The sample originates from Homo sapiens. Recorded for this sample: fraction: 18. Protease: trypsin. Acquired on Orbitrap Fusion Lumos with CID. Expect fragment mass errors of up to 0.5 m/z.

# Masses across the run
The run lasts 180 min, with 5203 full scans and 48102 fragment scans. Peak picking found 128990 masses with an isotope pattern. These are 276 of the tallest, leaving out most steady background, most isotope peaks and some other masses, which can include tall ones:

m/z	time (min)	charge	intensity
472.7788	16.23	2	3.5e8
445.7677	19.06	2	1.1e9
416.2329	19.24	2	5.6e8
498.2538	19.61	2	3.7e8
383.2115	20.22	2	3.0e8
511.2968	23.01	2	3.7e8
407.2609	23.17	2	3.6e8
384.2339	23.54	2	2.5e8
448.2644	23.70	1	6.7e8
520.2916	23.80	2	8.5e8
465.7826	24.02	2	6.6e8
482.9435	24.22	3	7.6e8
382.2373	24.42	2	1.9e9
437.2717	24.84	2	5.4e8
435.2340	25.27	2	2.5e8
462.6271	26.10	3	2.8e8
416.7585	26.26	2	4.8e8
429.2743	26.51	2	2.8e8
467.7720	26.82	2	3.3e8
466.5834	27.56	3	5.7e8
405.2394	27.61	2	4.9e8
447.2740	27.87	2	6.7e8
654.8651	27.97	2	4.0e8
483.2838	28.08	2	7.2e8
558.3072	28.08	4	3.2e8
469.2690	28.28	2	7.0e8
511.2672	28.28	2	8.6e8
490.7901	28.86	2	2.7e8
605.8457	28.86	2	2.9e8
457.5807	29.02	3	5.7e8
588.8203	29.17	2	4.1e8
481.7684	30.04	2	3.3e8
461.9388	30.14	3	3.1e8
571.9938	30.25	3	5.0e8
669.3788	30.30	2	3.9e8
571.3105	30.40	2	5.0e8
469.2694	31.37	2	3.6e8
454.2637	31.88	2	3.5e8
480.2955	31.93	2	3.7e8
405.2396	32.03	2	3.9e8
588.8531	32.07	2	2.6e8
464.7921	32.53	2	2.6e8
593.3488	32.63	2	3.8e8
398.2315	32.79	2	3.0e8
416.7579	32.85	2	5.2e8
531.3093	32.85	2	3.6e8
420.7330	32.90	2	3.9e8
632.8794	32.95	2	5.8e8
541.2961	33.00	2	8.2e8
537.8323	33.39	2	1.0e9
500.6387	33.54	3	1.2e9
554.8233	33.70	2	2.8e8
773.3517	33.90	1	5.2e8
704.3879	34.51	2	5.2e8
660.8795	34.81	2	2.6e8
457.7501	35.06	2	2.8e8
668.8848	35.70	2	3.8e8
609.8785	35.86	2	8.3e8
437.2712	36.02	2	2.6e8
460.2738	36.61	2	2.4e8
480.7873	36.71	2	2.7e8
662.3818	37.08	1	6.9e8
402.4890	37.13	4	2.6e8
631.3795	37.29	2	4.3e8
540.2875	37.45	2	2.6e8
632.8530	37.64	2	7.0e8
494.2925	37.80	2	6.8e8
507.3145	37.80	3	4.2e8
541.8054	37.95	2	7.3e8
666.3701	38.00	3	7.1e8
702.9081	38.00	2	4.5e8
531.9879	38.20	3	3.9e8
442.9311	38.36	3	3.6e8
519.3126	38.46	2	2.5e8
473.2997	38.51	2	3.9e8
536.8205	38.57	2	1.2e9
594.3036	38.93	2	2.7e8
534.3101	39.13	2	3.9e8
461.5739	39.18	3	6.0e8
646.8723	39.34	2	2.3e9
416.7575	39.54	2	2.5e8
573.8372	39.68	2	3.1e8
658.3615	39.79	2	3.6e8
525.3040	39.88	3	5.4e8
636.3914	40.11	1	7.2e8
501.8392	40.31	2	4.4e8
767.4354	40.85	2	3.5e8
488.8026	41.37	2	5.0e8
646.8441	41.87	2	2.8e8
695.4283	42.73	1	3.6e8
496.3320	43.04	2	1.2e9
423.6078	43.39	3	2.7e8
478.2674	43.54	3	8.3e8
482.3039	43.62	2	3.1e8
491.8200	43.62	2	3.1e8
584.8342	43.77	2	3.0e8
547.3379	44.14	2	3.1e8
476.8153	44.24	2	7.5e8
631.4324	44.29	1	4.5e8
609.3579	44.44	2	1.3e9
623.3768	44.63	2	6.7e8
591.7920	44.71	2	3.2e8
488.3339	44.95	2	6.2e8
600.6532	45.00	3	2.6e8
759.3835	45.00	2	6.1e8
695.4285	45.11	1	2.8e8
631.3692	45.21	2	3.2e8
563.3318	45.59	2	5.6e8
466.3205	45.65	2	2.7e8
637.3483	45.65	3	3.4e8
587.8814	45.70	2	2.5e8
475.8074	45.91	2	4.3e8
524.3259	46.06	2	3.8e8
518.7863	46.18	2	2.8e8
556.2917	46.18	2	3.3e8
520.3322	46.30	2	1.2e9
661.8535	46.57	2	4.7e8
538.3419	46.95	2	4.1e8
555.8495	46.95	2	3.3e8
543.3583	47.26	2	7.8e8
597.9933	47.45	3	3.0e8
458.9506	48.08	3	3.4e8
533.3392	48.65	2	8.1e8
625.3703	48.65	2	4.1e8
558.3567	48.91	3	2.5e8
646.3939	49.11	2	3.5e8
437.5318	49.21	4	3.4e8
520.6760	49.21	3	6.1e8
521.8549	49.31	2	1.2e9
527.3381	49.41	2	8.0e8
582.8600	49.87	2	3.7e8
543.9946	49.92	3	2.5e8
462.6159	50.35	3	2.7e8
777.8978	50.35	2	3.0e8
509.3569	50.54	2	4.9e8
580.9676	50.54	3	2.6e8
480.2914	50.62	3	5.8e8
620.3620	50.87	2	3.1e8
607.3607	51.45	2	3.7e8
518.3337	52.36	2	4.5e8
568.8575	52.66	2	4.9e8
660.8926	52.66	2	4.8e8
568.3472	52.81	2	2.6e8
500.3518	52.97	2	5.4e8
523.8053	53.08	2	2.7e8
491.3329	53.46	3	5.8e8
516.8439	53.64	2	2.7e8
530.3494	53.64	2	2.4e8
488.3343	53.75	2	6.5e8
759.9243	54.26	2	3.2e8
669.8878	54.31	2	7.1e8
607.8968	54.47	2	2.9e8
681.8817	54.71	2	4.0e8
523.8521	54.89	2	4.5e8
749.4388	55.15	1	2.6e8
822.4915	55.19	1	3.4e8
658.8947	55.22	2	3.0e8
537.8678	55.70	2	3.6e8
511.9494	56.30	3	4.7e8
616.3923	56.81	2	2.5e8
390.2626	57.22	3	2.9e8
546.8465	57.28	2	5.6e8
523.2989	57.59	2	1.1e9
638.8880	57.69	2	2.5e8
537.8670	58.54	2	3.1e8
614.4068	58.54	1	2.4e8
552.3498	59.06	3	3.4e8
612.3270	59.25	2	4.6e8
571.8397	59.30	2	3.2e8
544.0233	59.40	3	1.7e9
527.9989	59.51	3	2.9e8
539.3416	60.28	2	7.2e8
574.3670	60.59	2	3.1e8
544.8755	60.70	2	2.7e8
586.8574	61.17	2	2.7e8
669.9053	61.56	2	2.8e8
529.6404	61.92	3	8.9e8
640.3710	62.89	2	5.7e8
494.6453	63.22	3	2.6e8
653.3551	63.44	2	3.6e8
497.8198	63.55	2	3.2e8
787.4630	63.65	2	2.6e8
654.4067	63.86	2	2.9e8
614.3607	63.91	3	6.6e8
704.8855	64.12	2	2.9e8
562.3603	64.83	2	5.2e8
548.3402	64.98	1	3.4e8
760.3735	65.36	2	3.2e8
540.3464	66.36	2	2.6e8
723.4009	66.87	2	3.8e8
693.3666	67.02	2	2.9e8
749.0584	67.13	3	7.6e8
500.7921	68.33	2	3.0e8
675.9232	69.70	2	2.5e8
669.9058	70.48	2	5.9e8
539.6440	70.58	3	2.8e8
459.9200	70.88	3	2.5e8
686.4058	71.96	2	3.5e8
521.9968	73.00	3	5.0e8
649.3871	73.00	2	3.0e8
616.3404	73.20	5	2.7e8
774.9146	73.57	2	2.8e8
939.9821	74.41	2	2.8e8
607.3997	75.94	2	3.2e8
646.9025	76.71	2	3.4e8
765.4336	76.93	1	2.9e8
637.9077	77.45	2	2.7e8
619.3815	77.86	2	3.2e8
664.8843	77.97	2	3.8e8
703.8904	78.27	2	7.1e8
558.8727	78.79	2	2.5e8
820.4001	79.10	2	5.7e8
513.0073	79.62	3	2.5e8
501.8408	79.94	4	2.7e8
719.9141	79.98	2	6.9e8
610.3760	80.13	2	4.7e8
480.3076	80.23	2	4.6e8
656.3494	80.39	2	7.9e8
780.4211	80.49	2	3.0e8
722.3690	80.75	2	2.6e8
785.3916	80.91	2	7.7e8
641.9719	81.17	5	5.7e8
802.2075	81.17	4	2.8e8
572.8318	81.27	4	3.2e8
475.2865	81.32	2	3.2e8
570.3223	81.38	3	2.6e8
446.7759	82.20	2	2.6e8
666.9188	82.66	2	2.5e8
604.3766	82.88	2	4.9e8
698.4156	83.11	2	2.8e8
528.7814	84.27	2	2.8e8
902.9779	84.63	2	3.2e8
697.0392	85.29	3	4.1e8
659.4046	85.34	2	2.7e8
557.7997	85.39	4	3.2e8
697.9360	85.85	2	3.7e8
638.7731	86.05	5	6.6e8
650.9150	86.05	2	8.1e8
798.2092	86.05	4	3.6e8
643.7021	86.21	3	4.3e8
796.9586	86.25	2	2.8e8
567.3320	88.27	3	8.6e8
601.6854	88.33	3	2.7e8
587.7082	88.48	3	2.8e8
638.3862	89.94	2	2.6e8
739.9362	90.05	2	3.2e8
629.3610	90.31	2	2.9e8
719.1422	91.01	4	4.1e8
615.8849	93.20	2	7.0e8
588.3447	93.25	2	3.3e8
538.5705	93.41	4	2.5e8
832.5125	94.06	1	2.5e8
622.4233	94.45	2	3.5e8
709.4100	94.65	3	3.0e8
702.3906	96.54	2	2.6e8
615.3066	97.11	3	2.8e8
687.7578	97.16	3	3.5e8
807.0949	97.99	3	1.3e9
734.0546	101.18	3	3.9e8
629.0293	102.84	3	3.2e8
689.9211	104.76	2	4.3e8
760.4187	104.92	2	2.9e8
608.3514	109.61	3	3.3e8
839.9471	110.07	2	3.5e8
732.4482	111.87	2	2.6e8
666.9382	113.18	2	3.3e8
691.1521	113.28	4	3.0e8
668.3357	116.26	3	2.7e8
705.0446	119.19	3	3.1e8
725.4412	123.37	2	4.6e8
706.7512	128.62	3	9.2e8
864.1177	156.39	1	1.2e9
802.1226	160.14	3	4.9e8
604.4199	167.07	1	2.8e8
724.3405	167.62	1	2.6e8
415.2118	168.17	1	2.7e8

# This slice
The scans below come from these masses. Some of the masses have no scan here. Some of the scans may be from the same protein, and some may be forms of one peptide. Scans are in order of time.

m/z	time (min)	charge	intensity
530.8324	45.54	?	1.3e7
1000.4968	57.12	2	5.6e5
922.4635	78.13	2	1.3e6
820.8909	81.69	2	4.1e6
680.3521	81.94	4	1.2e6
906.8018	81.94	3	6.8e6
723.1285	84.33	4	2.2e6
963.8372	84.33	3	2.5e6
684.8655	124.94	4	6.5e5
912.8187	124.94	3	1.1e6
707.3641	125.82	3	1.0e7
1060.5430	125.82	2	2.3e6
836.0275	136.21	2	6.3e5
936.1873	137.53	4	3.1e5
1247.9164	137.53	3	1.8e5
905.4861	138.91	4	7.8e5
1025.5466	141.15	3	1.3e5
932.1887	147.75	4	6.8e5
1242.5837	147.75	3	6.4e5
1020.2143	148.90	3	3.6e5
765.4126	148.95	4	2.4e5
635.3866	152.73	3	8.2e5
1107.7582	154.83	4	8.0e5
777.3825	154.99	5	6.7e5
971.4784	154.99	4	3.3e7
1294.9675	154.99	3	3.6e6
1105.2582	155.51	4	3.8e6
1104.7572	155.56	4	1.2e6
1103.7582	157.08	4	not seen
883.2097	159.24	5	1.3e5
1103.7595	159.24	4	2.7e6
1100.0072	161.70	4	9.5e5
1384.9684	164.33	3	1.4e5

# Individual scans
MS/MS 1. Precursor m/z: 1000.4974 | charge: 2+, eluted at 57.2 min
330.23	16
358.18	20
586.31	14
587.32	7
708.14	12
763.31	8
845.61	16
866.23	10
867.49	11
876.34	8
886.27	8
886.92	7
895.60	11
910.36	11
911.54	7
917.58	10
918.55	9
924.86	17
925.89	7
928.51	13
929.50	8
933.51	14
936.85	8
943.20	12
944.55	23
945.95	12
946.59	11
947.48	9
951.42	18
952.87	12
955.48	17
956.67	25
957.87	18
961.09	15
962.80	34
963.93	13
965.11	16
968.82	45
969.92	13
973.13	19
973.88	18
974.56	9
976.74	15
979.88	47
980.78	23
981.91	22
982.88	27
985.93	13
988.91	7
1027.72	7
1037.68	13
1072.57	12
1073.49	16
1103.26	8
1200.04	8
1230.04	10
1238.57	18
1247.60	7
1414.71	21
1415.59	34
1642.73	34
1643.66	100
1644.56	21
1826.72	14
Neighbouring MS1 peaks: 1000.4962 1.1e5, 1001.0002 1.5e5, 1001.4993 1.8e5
Putative peptide: (tmt)-QPMPASSPVIC(cam)AGGQDR (0.80); else something else (0.20)
Protein: Poly(rC)-binding protein 1 (PCBP1, Q15365), if the peptide is right
Ions assigned: 330.23 = a1, 358.18 = b1, 586.31 = b3, 708.14 = y14(2+), 763.31 = y7, 876.34 = y8, 910.36 = b7-H2O, 928.51 = b7, 929.50 = b7 iso1, 1072.57 = y10, 1414.71 = y14, 1642.73 = y16

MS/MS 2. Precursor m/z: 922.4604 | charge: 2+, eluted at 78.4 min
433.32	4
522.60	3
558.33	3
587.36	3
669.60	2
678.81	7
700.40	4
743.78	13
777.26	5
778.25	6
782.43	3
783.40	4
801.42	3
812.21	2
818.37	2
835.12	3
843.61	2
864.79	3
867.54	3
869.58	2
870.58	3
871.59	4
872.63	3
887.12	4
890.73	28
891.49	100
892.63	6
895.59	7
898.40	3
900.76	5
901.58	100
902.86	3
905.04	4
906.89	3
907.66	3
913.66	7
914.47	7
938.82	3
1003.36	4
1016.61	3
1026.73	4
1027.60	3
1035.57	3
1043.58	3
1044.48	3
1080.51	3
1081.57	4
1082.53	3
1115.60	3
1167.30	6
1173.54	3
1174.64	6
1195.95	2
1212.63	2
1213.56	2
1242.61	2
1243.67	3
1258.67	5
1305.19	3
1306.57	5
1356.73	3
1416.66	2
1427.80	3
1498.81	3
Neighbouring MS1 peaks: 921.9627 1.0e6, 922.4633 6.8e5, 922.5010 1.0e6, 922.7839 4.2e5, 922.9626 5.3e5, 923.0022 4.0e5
Putative peptide: no confident match

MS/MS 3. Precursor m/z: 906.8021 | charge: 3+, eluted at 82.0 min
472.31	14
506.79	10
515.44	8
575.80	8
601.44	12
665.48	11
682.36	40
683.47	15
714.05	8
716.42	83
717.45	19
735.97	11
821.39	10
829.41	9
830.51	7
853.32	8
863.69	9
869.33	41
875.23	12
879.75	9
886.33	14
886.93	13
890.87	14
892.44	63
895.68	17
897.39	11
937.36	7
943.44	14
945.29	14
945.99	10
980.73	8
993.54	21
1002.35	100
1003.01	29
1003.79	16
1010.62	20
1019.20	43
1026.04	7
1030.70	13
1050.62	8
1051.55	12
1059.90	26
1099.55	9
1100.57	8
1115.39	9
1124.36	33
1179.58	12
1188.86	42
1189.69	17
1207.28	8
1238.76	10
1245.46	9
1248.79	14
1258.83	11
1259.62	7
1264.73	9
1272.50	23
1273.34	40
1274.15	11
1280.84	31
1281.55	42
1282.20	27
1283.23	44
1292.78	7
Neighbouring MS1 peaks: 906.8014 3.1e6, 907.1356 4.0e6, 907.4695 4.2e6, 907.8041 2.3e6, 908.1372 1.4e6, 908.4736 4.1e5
Putative peptide: (tmt)-LEEDINSSMTNSTAASRPPVTLR (0.90)
Protein: Poly(rC)-binding protein 1 (PCBP1, Q15365)
Ions assigned: 472.31 = b2, 575.80 = y11-H2O(2+), 601.44 = b3, 665.48 = y6-NH3, 682.36 = y6, 683.47 = y6 iso1, 716.42 = b4, 717.45 = b4 iso1, 735.97 = y14(2+), 829.41 = b5, 897.39 = b15(2+), 943.44 = b6, 1002.35 = y19(2+), 1019.20 = b17(2+), 1030.70 = b7, 1059.90 = y20(2+), 1099.55 = b8-H2O, 1124.36 = y21(2+), 1188.86 = y22(2+), 1207.28 = b21-H2O(2+), 1248.79 = b9

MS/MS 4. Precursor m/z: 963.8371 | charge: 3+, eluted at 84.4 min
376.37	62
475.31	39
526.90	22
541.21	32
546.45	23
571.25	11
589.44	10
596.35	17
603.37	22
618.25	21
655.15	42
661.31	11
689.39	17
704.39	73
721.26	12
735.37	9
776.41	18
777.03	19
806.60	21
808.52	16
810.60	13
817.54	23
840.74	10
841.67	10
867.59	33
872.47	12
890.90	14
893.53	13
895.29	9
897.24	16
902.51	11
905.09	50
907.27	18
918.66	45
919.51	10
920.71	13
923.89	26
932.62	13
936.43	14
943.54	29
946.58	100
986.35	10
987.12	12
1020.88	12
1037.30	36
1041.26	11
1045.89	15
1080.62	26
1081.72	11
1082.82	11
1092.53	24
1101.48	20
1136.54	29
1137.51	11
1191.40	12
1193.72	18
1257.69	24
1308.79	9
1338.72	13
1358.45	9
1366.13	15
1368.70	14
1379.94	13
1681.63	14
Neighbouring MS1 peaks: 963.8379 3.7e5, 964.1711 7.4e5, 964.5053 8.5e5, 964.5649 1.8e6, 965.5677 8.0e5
Putative peptide: (tmt)-AINSSGLAHVENEEQYTQALEK(tmt) (0.99)
Protein: Arf-GAP with SH3 domain, ANK repeat and PH domain-containing protein 2 (ASAP2, O43150)
Ions assigned: 376.37 = y1, 541.21 = b9(2+) or y7(2+), 655.15 = b11(2+), 689.39 = y4, 776.41 = b13(2+), 817.54 = y5, 872.47 = b7, 905.09 = b15(2+), 918.66 = y6, 919.51 = y6 iso1, 943.54 = b8, 1037.30 = b17(2+), 1080.62 = b9, 1101.48 = b18(2+), 1136.54 = b19(2+), 1257.69 = b21(2+), 1308.79 = b11, 1338.72 = y9

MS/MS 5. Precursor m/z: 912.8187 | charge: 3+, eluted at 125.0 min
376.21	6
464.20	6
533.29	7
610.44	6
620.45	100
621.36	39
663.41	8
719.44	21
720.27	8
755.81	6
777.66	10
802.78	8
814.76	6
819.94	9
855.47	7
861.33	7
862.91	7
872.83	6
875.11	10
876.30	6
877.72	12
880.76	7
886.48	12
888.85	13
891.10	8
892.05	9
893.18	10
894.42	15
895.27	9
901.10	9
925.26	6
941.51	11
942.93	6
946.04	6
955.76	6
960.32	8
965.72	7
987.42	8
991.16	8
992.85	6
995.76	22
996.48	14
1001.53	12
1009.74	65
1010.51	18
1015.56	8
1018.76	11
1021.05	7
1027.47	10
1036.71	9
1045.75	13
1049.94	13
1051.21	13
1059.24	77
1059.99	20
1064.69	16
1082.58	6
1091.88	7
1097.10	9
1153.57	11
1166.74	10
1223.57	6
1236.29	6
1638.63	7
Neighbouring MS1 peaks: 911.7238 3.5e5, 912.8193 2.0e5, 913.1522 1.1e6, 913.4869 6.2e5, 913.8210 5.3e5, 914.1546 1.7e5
Putative peptide: (tmt)-SDIYSVGITAC(cam)ELANGHVPFK(tmt) (0.99)
Protein: STE20-related kinase adapter protein alpha (STRADA, Q7RTN6)
Ions assigned: 376.21 = y1, 620.45 = y3, 621.36 = y3 iso1, 719.44 = y4, 720.27 = y4 iso1, 777.66 = y12-H2O(2+), 819.94 = b13(2+), 855.47 = b14(2+), 894.42 = b6, 895.27 = b6 iso1, 1009.74 = b17(2+), 1027.47 = y7, 1049.94 = b18-H2O(2+), 1059.24 = b18(2+), 1064.69 = b8, 1153.57 = y19(2+)

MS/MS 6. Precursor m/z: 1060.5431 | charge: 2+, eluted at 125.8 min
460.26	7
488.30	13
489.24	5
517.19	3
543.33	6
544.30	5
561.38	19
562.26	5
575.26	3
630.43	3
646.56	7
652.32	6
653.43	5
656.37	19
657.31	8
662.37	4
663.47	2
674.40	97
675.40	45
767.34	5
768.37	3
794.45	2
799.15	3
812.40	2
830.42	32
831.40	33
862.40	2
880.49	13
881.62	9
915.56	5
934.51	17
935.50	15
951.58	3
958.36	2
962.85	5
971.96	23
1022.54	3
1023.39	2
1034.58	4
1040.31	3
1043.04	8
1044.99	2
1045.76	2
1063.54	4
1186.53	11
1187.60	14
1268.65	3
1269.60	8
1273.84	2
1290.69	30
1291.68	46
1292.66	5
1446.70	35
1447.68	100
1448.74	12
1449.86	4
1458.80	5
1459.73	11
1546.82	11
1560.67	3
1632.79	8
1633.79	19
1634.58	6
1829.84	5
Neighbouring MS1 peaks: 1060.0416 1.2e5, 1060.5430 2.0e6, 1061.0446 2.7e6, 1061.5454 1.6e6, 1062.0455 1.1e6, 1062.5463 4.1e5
Putative peptide: (tmt)-VMTIPYQPMPASSPVIC(cam) (0.99)
Protein: Poly(rC)-binding protein 1 (PCBP1, Q15365)
Ions assigned: 460.26 = b2, 488.30 = y4, 489.24 = y4 iso1, 543.33 = b3-H2O, 561.38 = b3, 562.26 = b3 iso1, 575.26 = y5, 646.56 = a4, 656.37 = b4-H2O, 657.31 = b4-H2O iso1, 662.37 = y6, 663.47 = y6 iso1, 674.40 = b4, 675.40 = b4 iso1, 812.40 = y8-H2O, 830.42 = y8, 934.51 = b6, 1034.58 = a7, 1186.53 = y11, 1290.69 = b9, 1446.70 = y13, 1458.80 = b11, 1632.79 = b13

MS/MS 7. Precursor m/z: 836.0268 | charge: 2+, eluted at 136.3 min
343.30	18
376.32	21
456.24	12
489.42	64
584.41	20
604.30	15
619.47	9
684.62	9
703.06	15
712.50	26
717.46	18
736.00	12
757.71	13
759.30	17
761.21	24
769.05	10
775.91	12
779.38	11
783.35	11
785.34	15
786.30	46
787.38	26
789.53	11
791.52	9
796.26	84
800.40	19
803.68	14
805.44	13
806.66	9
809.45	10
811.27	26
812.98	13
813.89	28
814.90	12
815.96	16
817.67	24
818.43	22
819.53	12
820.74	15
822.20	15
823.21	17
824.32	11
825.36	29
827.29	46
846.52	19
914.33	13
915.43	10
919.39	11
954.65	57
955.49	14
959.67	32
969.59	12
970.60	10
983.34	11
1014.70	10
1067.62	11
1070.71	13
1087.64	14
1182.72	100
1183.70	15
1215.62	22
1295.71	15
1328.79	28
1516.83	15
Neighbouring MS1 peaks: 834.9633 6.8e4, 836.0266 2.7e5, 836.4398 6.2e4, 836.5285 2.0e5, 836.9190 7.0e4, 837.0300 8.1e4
Putative peptide: (tmt)-ILQQIELDLK(tmt) (0.99)
Protein: Eukaryotic initiation factor 4A-I (EIF4A1, P60842)
Ions assigned: 343.30 = b1, 376.32 = y1, 456.24 = b2, 489.42 = y2, 584.41 = b3, 604.30 = y3, 712.50 = b4, 717.46 = y4, 827.29 = p-H2O(2+), 846.52 = y5, 954.65 = b6, 955.49 = b6 iso1, 959.67 = y6, 1067.62 = b7, 1087.64 = y7, 1182.72 = b8, 1183.70 = b8 iso1, 1215.62 = y8, 1295.71 = b9, 1328.79 = y9

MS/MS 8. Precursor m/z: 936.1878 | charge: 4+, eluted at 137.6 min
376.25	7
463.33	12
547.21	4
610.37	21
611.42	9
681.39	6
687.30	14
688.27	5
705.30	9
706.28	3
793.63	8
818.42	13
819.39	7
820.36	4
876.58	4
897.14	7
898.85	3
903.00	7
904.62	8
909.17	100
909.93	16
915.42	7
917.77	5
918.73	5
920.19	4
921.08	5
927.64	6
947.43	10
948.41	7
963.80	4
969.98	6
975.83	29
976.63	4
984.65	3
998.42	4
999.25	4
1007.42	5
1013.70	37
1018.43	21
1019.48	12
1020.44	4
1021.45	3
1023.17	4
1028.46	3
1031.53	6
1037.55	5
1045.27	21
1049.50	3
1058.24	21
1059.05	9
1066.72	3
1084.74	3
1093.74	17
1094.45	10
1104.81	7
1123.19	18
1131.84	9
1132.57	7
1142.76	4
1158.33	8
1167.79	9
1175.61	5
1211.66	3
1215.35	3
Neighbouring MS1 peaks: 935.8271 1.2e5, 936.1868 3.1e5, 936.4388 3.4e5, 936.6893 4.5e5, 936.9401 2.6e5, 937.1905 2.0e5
Putative peptide: (ac)-M(ox)ELDSALEAPSQEDSNLSEELSHSAFGQAFSK(tmt) (0.90)
Protein: TELO2-interacting protein 2 (TTI2, Q6NXR4)
Ions assigned: 376.25 = y1, 463.33 = y2, 547.21 = b4, 610.37 = y3, 611.42 = y3 iso1, 681.39 = y4, 687.30 = b6-H2O, 688.27 = b6-H2O iso1, 705.30 = b6, 706.28 = b6 iso1, 818.42 = b7, 819.39 = b7 iso1, 909.17 = y23(3+), 947.43 = b8, 948.41 = b8 iso1, 1013.70 = y7, 1018.43 = b9, 1019.48 = b9 iso1

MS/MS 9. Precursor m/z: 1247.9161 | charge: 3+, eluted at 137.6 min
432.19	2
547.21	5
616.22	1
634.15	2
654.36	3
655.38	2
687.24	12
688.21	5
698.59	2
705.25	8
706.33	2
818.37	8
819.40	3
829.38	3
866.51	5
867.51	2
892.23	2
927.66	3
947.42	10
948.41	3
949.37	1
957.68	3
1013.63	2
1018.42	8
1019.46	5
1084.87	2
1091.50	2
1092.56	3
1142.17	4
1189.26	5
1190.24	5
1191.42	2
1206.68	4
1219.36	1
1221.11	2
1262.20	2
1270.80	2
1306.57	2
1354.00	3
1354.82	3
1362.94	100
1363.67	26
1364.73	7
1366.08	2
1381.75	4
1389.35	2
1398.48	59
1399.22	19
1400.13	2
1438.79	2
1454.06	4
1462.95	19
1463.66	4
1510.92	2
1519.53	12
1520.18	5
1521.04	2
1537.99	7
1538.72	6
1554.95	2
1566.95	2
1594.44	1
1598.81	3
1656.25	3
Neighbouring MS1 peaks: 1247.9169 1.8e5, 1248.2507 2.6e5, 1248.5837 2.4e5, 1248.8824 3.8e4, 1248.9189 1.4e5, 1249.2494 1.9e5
The same neutral mass as scan 8, in a different charge state and at about the same time. Recurring here: that scan's b4, b6, b7, b8, b9 and y7.
Putative peptide: (ac)-M(ox)ELDSALEAPSQEDSNLSEELSHSAFGQAFSK(tmt) (0.99)
Protein: TELO2-interacting protein 2 (TTI2, Q6NXR4)
Ions assigned: 432.19 = b3, 547.21 = b4, 687.24 = b6-H2O, 688.21 = b6-H2O iso1, 705.25 = b6, 706.33 = b6 iso1, 818.37 = b7, 866.51 = y6, 867.51 = y6 iso1, 927.66 = y15(2+), 947.42 = b8, 948.41 = b8 iso1, 1013.63 = y7, 1018.42 = b9, 1019.46 = b9 iso1, 1206.68 = y20(2+), 1362.94 = y23(2+), 1398.48 = y24(2+), 1462.95 = y25(2+), 1519.53 = y26(2+), 1566.95 = b29(2+), 1656.25 = y29(2+)

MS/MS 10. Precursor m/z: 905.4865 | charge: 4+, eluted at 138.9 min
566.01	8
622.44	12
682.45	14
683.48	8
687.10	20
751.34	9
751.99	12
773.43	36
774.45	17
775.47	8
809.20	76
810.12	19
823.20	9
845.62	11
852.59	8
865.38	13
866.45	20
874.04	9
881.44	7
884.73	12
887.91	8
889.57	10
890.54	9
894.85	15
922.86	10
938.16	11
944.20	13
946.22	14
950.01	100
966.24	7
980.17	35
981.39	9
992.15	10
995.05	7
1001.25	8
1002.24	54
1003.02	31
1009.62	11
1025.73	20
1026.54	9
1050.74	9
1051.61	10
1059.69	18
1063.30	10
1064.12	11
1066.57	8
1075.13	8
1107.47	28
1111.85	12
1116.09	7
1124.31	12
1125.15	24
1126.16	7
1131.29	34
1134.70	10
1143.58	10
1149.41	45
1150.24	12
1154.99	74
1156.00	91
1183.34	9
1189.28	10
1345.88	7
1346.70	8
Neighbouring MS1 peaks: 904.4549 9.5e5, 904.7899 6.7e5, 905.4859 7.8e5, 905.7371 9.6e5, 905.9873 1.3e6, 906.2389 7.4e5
Compared with scan 3, this peptide measures about 900.53 Da heavier. The peaks in common include scan 3's y6, y19(2+), y20(2+) and y21(2+).
Putative peptide: (tmt)-AMIIDK(tmt)LEEDINSSMTNSTAASRPPVTLR (0.99)
Protein: Poly(rC)-binding protein 1 (PCBP1, Q15365)
Ions assigned: 566.01 = b6(2+), 622.44 = b7(2+), 682.45 = y6, 683.48 = y6 iso1, 687.10 = b8(2+), 773.43 = b5, 774.45 = b5 iso1, 809.20 = b10(2+), 922.86 = b12(2+), 966.24 = b13(2+), 980.17 = b23(3+), 1002.24 = y19(2+), 1009.62 = b14(2+), 1025.73 = y26(3+), 1059.69 = y20(2+), 1075.13 = b15(2+), 1124.31 = y21(2+), 1149.41 = b28(3+)

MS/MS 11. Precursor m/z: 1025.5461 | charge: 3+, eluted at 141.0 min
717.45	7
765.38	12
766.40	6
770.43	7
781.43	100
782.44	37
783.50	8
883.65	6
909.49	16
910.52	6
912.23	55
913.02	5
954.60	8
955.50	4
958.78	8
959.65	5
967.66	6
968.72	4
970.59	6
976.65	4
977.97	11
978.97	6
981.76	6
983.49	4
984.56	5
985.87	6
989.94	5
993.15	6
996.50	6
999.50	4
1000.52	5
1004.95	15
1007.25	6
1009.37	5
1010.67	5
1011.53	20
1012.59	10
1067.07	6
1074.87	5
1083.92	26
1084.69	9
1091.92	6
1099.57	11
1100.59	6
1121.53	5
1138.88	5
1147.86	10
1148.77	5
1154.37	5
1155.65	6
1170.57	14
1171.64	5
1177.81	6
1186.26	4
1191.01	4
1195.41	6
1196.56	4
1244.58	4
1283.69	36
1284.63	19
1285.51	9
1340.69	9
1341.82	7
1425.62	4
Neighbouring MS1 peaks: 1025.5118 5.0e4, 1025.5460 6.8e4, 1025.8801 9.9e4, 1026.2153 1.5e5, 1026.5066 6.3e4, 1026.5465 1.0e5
Putative peptide: (tmt)-GPVDLSATEALGPLSNAMVLQPPAPM(ox)PR (0.90)
Protein: Arf-GAP with SH3 domain, ANK repeat and PH domain-containing protein 2 (ASAP2, O43150)
Ions assigned: 781.43 = y7, 782.44 = y7 iso1, 909.49 = y8, 910.52 = y8 iso1, 912.23 = b17(2+), 970.59 = b8, 977.97 = b18(2+), 1083.92 = b20(2+), 1099.57 = b9, 1100.59 = b9 iso1, 1121.53 = y10, 1147.86 = b21(2+), 1170.57 = b10, 1171.64 = b10 iso1, 1283.69 = b11, 1284.63 = b11 iso1, 1340.69 = b12, 1341.82 = b12 iso1

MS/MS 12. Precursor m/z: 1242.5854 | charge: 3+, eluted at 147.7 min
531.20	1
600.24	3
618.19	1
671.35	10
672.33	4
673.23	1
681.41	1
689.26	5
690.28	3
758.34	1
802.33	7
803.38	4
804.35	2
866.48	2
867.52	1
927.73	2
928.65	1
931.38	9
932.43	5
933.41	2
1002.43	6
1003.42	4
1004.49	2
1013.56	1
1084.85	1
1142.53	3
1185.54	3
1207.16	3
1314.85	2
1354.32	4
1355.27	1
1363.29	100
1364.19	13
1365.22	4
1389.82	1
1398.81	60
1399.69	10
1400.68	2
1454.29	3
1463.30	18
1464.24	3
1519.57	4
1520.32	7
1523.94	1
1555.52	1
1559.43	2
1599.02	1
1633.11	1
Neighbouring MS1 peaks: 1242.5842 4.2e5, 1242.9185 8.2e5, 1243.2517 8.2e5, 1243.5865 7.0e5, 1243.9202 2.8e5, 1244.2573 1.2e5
Relative to scan 8, the neutral mass is about 15.99 Da lighter. Shifted by that mass: scan 8's b6 to 689.26, b7 to 802.33, b8 to 931.38, b9 to 1002.43.
Putative peptide: (ac)-MELDSALEAPSQEDSNLSEELSHSAFGQAFSK(tmt) (0.90)
Protein: TELO2-interacting protein 2 (TTI2, Q6NXR4)
Ions assigned: 600.24 = b5-H2O, 671.35 = b6-H2O, 672.33 = b6-H2O iso1, 689.26 = b6, 690.28 = b6 iso1, 802.33 = b7, 803.38 = b7 iso1, 931.38 = b8, 932.43 = b8 iso1, 1002.43 = b9, 1003.42 = b9 iso1, 1519.57 = y26(2+)

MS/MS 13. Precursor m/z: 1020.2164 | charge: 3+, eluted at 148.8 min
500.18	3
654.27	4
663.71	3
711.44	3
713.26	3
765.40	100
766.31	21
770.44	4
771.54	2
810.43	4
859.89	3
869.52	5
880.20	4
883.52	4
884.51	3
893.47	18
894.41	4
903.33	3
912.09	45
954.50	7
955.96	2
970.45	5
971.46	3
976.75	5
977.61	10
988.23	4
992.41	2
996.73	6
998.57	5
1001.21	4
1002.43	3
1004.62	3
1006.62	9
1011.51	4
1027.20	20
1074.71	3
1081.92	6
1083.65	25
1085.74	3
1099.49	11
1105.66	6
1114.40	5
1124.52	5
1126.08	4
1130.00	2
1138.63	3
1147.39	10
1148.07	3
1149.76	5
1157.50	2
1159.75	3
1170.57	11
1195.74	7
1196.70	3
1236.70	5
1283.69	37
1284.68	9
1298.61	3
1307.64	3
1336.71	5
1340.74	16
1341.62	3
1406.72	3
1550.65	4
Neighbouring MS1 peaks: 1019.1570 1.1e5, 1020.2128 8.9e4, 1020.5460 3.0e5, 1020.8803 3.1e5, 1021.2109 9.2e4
Compared with scan 11, the neutral mass is about 15.99 Da lighter. Shared peaks include scan 11's b9, b10, b11, b12, b17(2+), b18(2+), b20(2+) and b21(2+). Moved by the same mass: that scan's y7 to 765.40, y8 to 893.47, y10 to 1105.66.
Putative peptide: (tmt)-GPVDLSATEALGPLSNAMVLQPPAPMPR (0.99)
Protein: Arf-GAP with SH3 domain, ANK repeat and PH domain-containing protein 2 (ASAP2, O43150)
Ions assigned: 500.18 = y4, 711.44 = b5, 765.40 = y7, 766.31 = y7 iso1, 770.44 = a6, 859.89 = y16(2+), 869.52 = b7, 893.47 = y8, 894.41 = y8 iso1, 912.09 = b17(2+), 970.45 = b8, 971.46 = b8 iso1, 977.61 = b18(2+), 1006.62 = y9, 1027.20 = b19(2+), 1083.65 = b20(2+), 1099.49 = b9, 1105.66 = y10, 1138.63 = b21-H2O(2+), 1147.39 = b21(2+), 1170.57 = b10, 1236.70 = y11, 1283.69 = b11, 1284.68 = b11 iso1, 1307.64 = y12, 1340.74 = b12, 1341.62 = b12 iso1

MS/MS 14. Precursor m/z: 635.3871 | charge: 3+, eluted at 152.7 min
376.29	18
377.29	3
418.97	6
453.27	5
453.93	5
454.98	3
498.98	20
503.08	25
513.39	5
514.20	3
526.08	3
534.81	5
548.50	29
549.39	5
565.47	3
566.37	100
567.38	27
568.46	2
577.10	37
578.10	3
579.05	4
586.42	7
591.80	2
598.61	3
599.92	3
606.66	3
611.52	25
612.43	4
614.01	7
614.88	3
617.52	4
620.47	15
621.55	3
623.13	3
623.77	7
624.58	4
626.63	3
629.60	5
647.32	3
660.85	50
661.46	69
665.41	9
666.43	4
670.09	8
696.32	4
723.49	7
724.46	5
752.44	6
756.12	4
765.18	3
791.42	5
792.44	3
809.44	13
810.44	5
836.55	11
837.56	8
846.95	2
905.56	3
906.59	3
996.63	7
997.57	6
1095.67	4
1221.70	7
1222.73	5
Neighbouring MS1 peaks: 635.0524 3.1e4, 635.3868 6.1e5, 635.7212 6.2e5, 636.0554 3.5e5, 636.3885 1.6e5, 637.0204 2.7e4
Putative peptide: (tmt)-IGLPILC(cam)VGSVW(kyn)K(tmt) (0.90)
Protein: N-acetyl-D-glucosamine kinase (NAGK, Q9UJ70)
Ions assigned: 376.29 = y1, 377.29 = y1 iso1, 498.98 = b7(2+), 513.39 = b3, 534.81 = y7(2+), 548.50 = b8(2+), 566.37 = y2, 567.38 = y2 iso1, 577.10 = b9(2+), 611.52 = b10-H2O(2+), 620.47 = b10(2+), 660.85 = b11-H2O(2+), 665.41 = y3, 666.43 = y3 iso1, 670.09 = b11(2+), 723.49 = b5, 752.44 = y4, 791.42 = y5-H2O, 809.44 = y5, 810.44 = y5 iso1, 836.55 = b6, 996.63 = b7, 997.57 = b7 iso1, 1095.67 = b8, 1221.70 = b10-H2O, 1222.73 = b10-H2O iso1

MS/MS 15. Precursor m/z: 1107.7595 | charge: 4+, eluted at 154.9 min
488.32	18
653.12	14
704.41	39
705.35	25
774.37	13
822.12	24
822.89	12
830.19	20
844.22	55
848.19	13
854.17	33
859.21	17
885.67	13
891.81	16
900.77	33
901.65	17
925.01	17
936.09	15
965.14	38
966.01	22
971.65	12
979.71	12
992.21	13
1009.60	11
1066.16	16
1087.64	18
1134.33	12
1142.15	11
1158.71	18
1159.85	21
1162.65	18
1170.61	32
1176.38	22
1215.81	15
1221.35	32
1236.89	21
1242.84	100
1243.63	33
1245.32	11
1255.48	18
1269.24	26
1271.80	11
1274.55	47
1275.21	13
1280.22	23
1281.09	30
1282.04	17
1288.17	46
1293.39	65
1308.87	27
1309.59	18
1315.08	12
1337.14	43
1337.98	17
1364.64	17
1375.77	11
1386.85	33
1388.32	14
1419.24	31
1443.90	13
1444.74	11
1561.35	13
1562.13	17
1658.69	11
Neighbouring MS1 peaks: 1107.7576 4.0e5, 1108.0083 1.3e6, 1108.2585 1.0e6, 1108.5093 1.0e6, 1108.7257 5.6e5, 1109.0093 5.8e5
Putative peptide: (tmt)-SRDNGPDGM(ox)EPEGVIESNWNEIVDSFDDM(ox)NLSESLLR (0.90)
Protein: Eukaryotic initiation factor 4A-I (EIF4A1, P60842)
Ions assigned: 488.32 = y4, 653.12 = b10(2+), 704.41 = y6, 844.22 = b14(2+), 900.77 = b15(2+), 965.14 = b16(2+), 971.65 = b7, 1158.71 = b19(2+), 1215.81 = b20(2+), 1280.22 = b21(2+), 1315.08 = y22(2+), 1443.90 = b24(2+)

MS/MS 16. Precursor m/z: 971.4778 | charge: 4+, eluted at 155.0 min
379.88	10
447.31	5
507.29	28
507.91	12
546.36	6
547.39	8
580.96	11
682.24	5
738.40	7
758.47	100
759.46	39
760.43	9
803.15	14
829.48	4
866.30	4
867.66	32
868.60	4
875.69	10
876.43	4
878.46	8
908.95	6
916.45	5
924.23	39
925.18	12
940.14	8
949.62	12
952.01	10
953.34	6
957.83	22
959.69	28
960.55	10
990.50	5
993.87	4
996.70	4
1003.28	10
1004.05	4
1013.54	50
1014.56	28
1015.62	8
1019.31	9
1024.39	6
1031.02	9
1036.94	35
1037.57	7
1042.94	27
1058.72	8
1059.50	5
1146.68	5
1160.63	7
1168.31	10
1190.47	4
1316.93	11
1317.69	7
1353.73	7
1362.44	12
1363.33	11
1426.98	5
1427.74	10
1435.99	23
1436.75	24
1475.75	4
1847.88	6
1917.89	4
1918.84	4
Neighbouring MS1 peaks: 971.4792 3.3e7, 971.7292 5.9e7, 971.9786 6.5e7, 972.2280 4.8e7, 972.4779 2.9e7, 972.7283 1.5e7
Putative peptide: (tmt)-IGFPETTEEELEEIASENSDC(cam)IFPSAPDVK(tmt)A (0.90)
Protein: Serine-threonine kinase receptor-associated protein (STRAP, Q9Y3F4)
Ions assigned: 379.88 = y5(2+), 447.31 = y2, 507.29 = y8(2+), 546.36 = y3, 547.39 = b3, 580.96 = y9(2+), 758.47 = y5, 759.46 = y5 iso1, 803.15 = b12(2+), 829.48 = y6, 867.66 = b13(2+), 875.69 = y14(2+), 916.45 = y7, 924.23 = b14(2+), 940.14 = y15(2+), 959.69 = b15(2+), 993.87 = b16-H2O(2+), 1003.28 = b16(2+), 1013.54 = y8, 1014.56 = y8 iso1, 1019.31 = y17(2+), 1058.72 = b17-H2O(2+), 1160.63 = y9, 1168.31 = b19(2+), 1316.93 = y22-H2O(2+) or y22-NH3(2+), 1362.44 = b22(2+) or b10, 1435.99 = b23(2+), 1475.75 = b11, 1917.89 = b15, 1918.84 = b15 iso1

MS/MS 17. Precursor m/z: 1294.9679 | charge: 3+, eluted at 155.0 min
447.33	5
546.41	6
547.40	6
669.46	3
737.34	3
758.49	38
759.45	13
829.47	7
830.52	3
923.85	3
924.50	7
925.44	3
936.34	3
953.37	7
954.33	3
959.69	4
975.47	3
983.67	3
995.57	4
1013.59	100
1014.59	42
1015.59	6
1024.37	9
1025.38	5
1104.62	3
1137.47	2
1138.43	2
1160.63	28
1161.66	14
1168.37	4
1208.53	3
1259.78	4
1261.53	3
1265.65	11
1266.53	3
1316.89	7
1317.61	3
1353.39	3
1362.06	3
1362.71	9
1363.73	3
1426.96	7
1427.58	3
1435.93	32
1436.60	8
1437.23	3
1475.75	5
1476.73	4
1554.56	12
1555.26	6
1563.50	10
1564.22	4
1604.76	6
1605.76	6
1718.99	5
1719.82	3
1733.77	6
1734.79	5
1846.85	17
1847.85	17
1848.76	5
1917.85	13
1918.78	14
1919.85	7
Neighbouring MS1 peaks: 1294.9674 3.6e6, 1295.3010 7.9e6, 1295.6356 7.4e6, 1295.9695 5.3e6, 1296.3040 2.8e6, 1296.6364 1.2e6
The same neutral mass as scan 16, at another charge and at about the same time. Recurring here: that scan's b15(2+), b23(2+), y2, y3, y5, y6, y8 and y9.
Putative peptide: (tmt)-IGFPETTEEELEEIASENSDC(cam)IFPSAPDVK(tmt)A (0.99)
Protein: Serine-threonine kinase receptor-associated protein (STRAP, Q9Y3F4)
Ions assigned: 447.33 = y2, 546.41 = y3, 758.49 = y5, 759.45 = y5 iso1, 829.47 = y6, 830.52 = y6 iso1, 959.69 = b15(2+), 975.47 = b7, 983.67 = y16(2+), 995.57 = y8-H2O, 1013.59 = y8, 1014.59 = y8 iso1, 1104.62 = b8, 1160.63 = y9, 1161.66 = y9 iso1, 1362.06 = b22(2+), 1362.71 = b10, 1363.73 = b10 iso1, 1435.93 = b23(2+), 1475.75 = b11, 1476.73 = b11 iso1, 1554.56 = b26-H2O(2+) or b26-NH3(2+), 1563.50 = b26(2+), 1604.76 = b12, 1605.76 = b12 iso1, 1718.99 = b29(2+), 1733.77 = b13, 1734.79 = b13 iso1, 1846.85 = b14, 1847.85 = b14 iso1, 1917.85 = b15, 1918.78 = b15 iso1

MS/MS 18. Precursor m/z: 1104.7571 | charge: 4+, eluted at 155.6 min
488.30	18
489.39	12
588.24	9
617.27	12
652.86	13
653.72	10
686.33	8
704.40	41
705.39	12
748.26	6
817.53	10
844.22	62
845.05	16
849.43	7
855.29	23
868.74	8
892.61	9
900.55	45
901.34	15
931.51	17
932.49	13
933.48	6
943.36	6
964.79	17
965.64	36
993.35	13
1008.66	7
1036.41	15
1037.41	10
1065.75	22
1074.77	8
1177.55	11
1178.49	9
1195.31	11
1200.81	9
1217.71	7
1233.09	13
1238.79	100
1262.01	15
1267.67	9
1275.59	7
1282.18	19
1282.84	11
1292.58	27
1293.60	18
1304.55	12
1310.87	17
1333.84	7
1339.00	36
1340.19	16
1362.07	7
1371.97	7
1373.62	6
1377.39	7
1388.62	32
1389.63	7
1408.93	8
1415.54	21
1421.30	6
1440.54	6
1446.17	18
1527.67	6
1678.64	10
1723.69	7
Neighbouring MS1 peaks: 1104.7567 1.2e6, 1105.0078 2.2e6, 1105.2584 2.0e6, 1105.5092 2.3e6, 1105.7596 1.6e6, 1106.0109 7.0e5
Relative to scan 15, the neutral mass is about 12.01 Da lighter. The peaks in common include scan 15's b10(2+), b14(2+), b15(2+), b16(2+), y4 and y6.
Putative peptide: (tmt)-SRDNGPDGM(ox)EPEGVIESNW(kyn)NEIVDSFDDMNLSESLLR (0.80); else (tmt)-SRDNGP(ox)DGMEPEGVIESNW(kyn)NEIVDSFDDMNLSESLLR (0.05); else something else (0.15)
Protein: Eukaryotic initiation factor 4A-I (EIF4A1, P60842)
Ions assigned, assuming the first: 488.30 = y4, 588.24 = b3 or b9(2+), 617.27 = y5, 652.86 = b10(2+), 686.33 = y6-H2O, 704.40 = y6, 705.39 = y6 iso1, 817.53 = y7, 844.22 = b14(2+), 900.55 = b15(2+), 931.51 = y8, 964.79 = b16(2+), 1008.66 = b17(2+), 1065.75 = b18(2+), 1177.55 = y10, 1178.49 = y10 iso1, 1217.71 = b20(2+), 1275.59 = y11-NH3, 1282.18 = b21(2+), 1292.58 = y11, 1293.60 = y11 iso1, 1304.55 = b10, 1339.00 = b22(2+), 1373.62 = a11, 1388.62 = b23(2+), 1415.54 = y24(2+)

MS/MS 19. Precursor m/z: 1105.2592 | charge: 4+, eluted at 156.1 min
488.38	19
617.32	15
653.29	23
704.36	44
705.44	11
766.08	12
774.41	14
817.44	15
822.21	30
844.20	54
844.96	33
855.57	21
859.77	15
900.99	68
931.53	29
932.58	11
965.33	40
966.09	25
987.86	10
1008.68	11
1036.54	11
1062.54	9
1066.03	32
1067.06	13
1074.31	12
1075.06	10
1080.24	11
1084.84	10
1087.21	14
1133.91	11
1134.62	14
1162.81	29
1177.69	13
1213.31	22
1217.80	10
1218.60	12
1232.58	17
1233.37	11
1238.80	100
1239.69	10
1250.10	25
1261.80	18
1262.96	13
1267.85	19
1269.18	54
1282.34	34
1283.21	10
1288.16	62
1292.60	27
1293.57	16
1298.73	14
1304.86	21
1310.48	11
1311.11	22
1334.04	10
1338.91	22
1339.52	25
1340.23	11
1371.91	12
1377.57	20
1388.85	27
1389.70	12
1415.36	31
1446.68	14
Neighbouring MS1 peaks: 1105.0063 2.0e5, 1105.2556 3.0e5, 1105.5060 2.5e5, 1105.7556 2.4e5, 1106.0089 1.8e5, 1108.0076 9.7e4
Putative peptide: (tmt)-SRDNGPDGMEPEGVIESNWNEIVDSFDDMNLSESLLR, carrying a sodium ion in place of a proton (+21.982 Da) at an undetermined site (0.40); else something else (0.60)
Protein: Eukaryotic initiation factor 4A-I (EIF4A1, P60842), if the peptide is right
Ions assigned: 488.38 = y4, 617.32 = y5, 704.36 = y6, 705.44 = y6 iso1, 817.44 = y7, 931.53 = y8, 932.58 = y8 iso1, 1062.54 = y9, 1177.69 = y10, 1218.60 = b20(2+), 1292.60 = y11, 1293.57 = y11 iso1, 1310.48 = b10, 1339.52 = b22(2+), 1446.68 = b24(2+)

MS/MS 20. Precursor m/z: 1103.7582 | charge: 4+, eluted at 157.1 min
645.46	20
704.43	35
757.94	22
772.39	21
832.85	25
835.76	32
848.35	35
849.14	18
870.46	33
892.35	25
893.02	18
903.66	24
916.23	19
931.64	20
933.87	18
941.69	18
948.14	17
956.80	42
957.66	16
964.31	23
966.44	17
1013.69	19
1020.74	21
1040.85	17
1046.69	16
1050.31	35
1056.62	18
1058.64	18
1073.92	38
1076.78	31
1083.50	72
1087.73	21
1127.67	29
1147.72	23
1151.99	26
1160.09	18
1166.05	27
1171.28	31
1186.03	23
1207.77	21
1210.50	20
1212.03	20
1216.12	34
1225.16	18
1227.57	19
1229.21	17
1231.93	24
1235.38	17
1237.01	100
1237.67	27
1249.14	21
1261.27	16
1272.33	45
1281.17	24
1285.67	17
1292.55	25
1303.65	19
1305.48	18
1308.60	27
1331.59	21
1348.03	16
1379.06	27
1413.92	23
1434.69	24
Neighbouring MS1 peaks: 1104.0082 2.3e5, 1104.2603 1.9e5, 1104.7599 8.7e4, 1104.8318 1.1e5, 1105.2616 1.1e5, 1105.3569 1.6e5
Compared with scan 15, the neutral mass is about 16.01 Da lighter. Recurring here: that scan's y6. Moved by the same mass, divided by the ion's charge: scan 15's b14(2+) to 835.76, b16(2+) to 956.80, b20(2+) to 1207.77, b21(2+) to 1272.33.
Putative peptide: (tmt)-SRDNGPDGMEPEGVIESNWNEIVDSFDDM(ox)NLSESLLR (0.90)
Protein: Eukaryotic initiation factor 4A-I (EIF4A1, P60842)
Ions assigned: 704.43 = y6, 757.94 = b12(2+), 835.76 = b14(2+), 931.64 = y8, 956.80 = b16(2+), 1207.77 = b20(2+), 1272.33 = b21(2+), 1308.60 = y11

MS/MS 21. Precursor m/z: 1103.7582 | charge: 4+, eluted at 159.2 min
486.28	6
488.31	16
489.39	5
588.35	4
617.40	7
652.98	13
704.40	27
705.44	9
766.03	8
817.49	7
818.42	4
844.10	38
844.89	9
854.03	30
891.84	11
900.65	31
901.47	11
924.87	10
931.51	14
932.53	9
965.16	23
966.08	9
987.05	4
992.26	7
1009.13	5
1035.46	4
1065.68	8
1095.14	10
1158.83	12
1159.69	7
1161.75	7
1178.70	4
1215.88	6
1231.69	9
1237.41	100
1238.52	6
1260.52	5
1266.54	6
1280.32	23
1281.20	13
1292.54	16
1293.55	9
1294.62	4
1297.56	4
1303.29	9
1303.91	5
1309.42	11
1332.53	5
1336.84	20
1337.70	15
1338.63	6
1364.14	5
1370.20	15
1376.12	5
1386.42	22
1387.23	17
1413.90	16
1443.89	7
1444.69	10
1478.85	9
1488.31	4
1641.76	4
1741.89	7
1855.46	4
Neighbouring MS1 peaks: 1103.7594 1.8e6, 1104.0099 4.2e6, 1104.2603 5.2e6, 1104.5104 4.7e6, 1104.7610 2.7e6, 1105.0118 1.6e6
Compared with scan 15, the neutral mass is about 16.01 Da lighter. Shared peaks include scan 15's b15(2+), b16(2+), b19(2+), b20(2+), b21(2+), b24(2+), y4 and y6.
Putative peptide: (tmt)-SRDNGPDGM(ox)EPEGVIESNWNEIVDSFDDMNLSESLLR (0.99)
Protein: Eukaryotic initiation factor 4A-I (EIF4A1, P60842)
Ions assigned: 486.28 = b7(2+), 488.31 = y4, 489.39 = y4 iso1, 588.35 = b3, 617.40 = y5, 652.98 = b10(2+), 704.40 = y6, 705.44 = y6 iso1, 766.03 = b12(2+), 817.49 = y7, 818.42 = y7 iso1, 844.10 = b14(2+), 900.65 = b15(2+), 931.51 = y8, 932.53 = y8 iso1, 965.16 = b16(2+), 992.26 = y17(2+), 1065.68 = b18(2+), 1158.83 = b19(2+), 1215.88 = b20(2+), 1280.32 = b21(2+), 1292.54 = y11, 1293.55 = y11 iso1, 1336.84 = b22(2+), 1386.42 = b23(2+), 1443.89 = b24(2+), 1641.76 = y14

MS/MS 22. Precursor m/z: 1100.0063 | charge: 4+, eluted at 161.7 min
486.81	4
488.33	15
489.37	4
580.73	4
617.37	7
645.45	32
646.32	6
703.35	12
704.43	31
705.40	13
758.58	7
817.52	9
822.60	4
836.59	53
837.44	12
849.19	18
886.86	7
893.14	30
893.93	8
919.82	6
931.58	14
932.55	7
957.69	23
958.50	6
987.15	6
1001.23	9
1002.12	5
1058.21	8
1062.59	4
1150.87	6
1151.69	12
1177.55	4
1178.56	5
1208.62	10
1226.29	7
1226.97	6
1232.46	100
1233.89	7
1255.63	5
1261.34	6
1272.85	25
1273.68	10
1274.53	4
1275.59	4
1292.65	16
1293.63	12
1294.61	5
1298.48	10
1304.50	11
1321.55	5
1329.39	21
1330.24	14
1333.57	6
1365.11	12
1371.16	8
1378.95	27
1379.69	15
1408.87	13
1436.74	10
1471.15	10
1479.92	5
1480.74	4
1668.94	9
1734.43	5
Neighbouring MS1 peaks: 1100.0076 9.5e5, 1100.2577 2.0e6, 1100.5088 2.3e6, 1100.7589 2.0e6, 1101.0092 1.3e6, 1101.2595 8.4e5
Relative to scan 21, this peptide measures about 15.01 Da lighter. The peaks in common include that scan's y4, y5, y6, y7, y8 and y11. Shifted by that mass, divided by the ion's charge: that scan's b10(2+) to 645.45, b12(2+) to 758.58, b14(2+) to 836.59, b15(2+) to 893.14, b16(2+) to 957.69.
Putative peptide: (tmt)-SRDN(deam)GPDGMEPEGVIESNWNEIVDSFDDMNLSESLLR (0.95)
Protein: Eukaryotic initiation factor 4A-I (EIF4A1, P60842)
Ions assigned: 486.81 = b7(2+), 488.33 = y4, 489.37 = y4 iso1, 617.37 = y5, 645.45 = b10(2+), 703.35 = b4, 704.43 = y6, 705.40 = y6 iso1, 758.58 = b12(2+), 817.52 = y7, 836.59 = b14(2+), 893.14 = b15(2+), 931.58 = y8, 932.55 = y8 iso1, 957.69 = b16(2+), 1001.23 = b17(2+), 1058.21 = b18(2+), 1062.59 = y9, 1177.55 = y10, 1272.85 = b21(2+), 1275.59 = y11-NH3, 1292.65 = y11, 1293.63 = y11 iso1, 1329.39 = b22(2+), 1378.95 = b23(2+), 1471.15 = b25-NH3(2+) or b25-H2O(2+), 1479.92 = b25(2+)

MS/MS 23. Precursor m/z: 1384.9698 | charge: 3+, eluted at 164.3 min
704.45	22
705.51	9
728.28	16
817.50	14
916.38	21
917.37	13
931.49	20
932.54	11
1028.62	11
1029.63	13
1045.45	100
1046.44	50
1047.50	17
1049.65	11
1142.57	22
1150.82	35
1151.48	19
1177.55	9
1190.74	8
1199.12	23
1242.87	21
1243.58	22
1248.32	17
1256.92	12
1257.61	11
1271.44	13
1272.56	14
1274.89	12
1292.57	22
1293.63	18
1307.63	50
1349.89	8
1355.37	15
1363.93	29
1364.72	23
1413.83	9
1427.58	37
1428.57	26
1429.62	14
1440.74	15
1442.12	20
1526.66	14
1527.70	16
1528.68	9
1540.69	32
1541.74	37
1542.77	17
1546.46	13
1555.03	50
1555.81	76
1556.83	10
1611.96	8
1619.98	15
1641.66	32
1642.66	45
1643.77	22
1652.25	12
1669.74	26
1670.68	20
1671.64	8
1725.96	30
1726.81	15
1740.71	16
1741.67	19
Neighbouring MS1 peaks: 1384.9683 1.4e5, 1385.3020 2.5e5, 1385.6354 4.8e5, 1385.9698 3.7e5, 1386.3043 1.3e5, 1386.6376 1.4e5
Against scan 22, the neutral mass is about 244.11 Da lighter. Recurring here: that scan's y6, y7, y8, y10 and y11. Shifted by that mass, divided by the ion's charge: scan 22's b21(2+) to 1150.82 (b19(2+) here).
Putative peptide: (tmt)-DNGPDGMEPEGVIESNWNEIVDSFDDMNLSESLLR (0.99)
Protein: Eukaryotic initiation factor 4A-I (EIF4A1, P60842)
Ions assigned: 704.45 = y6, 705.51 = y6 iso1, 728.28 = b5, 817.50 = y7, 916.38 = b7, 917.37 = b7 iso1, 931.49 = y8, 932.54 = y8 iso1, 1045.45 = b8, 1046.44 = b8 iso1, 1150.82 = b19(2+), 1177.55 = y10, 1199.12 = y20(2+), 1242.87 = y21(2+), 1271.44 = b10, 1292.57 = y11, 1293.63 = y11 iso1, 1363.93 = y23(2+), 1427.58 = b12, 1428.57 = b12 iso1, 1442.12 = y25(2+), 1526.66 = y13, 1540.69 = b13, 1541.74 = b13 iso1, 1555.03 = y27(2+), 1611.96 = b27(2+), 1641.66 = y14, 1669.74 = b14, 1670.68 = b14 iso1, 1740.71 = y15, 1741.67 = y15 iso1

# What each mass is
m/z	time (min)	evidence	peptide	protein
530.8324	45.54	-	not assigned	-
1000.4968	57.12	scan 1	(tmt)-QPMPASSPVIC(cam)AGGQDR (uncertain)	PCBP1, if the peptide is right
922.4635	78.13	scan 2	not assigned	-
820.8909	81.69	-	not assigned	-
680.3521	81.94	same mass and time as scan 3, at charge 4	(tmt)-LEEDINSSMTNSTAASRPPVTLR	PCBP1
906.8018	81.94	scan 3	(tmt)-LEEDINSSMTNSTAASRPPVTLR	PCBP1
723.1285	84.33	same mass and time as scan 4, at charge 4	(tmt)-AINSSGLAHVENEEQYTQALEK(tmt)	ASAP2
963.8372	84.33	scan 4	(tmt)-AINSSGLAHVENEEQYTQALEK(tmt)	ASAP2
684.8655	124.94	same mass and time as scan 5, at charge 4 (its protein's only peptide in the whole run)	(tmt)-SDIYSVGITAC(cam)ELANGHVPFK(tmt)	STRADA (rests on one peptide)
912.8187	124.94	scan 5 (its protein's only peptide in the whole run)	(tmt)-SDIYSVGITAC(cam)ELANGHVPFK(tmt)	STRADA (rests on one peptide)
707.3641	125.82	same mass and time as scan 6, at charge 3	(tmt)-VMTIPYQPMPASSPVIC(cam)	PCBP1
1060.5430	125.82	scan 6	(tmt)-VMTIPYQPMPASSPVIC(cam)	PCBP1
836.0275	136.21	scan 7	(tmt)-ILQQIELDLK(tmt)	EIF4A1
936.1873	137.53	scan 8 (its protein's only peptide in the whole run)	(ac)-M(ox)ELDSALEAPSQEDSNLSEELSHSAFGQAFSK(tmt)	TTI2 (rests on one peptide)
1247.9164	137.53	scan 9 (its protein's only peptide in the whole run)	(ac)-M(ox)ELDSALEAPSQEDSNLSEELSHSAFGQAFSK(tmt)	TTI2 (rests on one peptide)
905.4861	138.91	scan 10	(tmt)-AMIIDK(tmt)LEEDINSSMTNSTAASRPPVTLR	PCBP1
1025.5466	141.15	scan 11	(tmt)-GPVDLSATEALGPLSNAMVLQPPAPM(ox)PR	ASAP2
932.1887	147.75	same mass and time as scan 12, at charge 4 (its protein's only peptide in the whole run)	(ac)-MELDSALEAPSQEDSNLSEELSHSAFGQAFSK(tmt)	TTI2 (rests on one peptide)
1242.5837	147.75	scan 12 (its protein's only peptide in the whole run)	(ac)-MELDSALEAPSQEDSNLSEELSHSAFGQAFSK(tmt)	TTI2 (rests on one peptide)
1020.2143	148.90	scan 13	(tmt)-GPVDLSATEALGPLSNAMVLQPPAPMPR	ASAP2
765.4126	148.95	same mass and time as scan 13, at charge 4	(tmt)-GPVDLSATEALGPLSNAMVLQPPAPMPR	ASAP2
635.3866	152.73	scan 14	(tmt)-IGLPILC(cam)VGSVW(kyn)K(tmt)	NAGK
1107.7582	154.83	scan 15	(tmt)-SRDNGPDGM(ox)EPEGVIESNWNEIVDSFDDM(ox)NLSESLLR	EIF4A1
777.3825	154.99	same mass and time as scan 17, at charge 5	(tmt)-IGFPETTEEELEEIASENSDC(cam)IFPSAPDVK(tmt)A	STRAP
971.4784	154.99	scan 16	(tmt)-IGFPETTEEELEEIASENSDC(cam)IFPSAPDVK(tmt)A	STRAP
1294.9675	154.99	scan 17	(tmt)-IGFPETTEEELEEIASENSDC(cam)IFPSAPDVK(tmt)A	STRAP
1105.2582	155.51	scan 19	(tmt)-SRDNGPDGMEPEGVIESNWNEIVDSFDDMNLSESLLR with a sodium ion in place of a proton (+21.982 Da); the site is not settled (only a guess)	EIF4A1, if the peptide is right
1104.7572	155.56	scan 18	(tmt)-SRDNGPDGM(ox)EPEGVIESNW(kyn)NEIVDSFDDMNLSESLLR (site uncertain)	EIF4A1
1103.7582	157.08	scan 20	(tmt)-SRDNGPDGMEPEGVIESNWNEIVDSFDDM(ox)NLSESLLR	EIF4A1
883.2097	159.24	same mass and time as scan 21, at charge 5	(tmt)-SRDNGPDGM(ox)EPEGVIESNWNEIVDSFDDMNLSESLLR	EIF4A1
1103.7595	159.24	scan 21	(tmt)-SRDNGPDGM(ox)EPEGVIESNWNEIVDSFDDMNLSESLLR	EIF4A1
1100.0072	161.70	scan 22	(tmt)-SRDN(deam)GPDGMEPEGVIESNWNEIVDSFDDMNLSESLLR	EIF4A1
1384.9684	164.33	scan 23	(tmt)-DNGPDGMEPEGVIESNWNEIVDSFDDMNLSESLLR	EIF4A1

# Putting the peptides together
- Scans 3, 6 and 10: 3 peptides of Poly(rC)-binding protein 1 (PCBP1, Q15365). These scans cover residues 73-101 and 178-194 of its 356 residues. Scan 1 may belong here too.
- Scans 4, 11 and 13: 2 peptides of Arf-GAP with SH3 domain, ANK repeat and PH domain-containing protein 2 (ASAP2, O43150). These scans cover residues 60-81 and 910-937 of its 1006 residues.
- Scans 7, 15, 18, 20, 21, 22 and 23: 3 peptides of Eukaryotic initiation factor 4A-I (EIF4A1, P60842). These scans cover residues 9-45 and 90-99 of its 406 residues. Scan 19 may belong here too.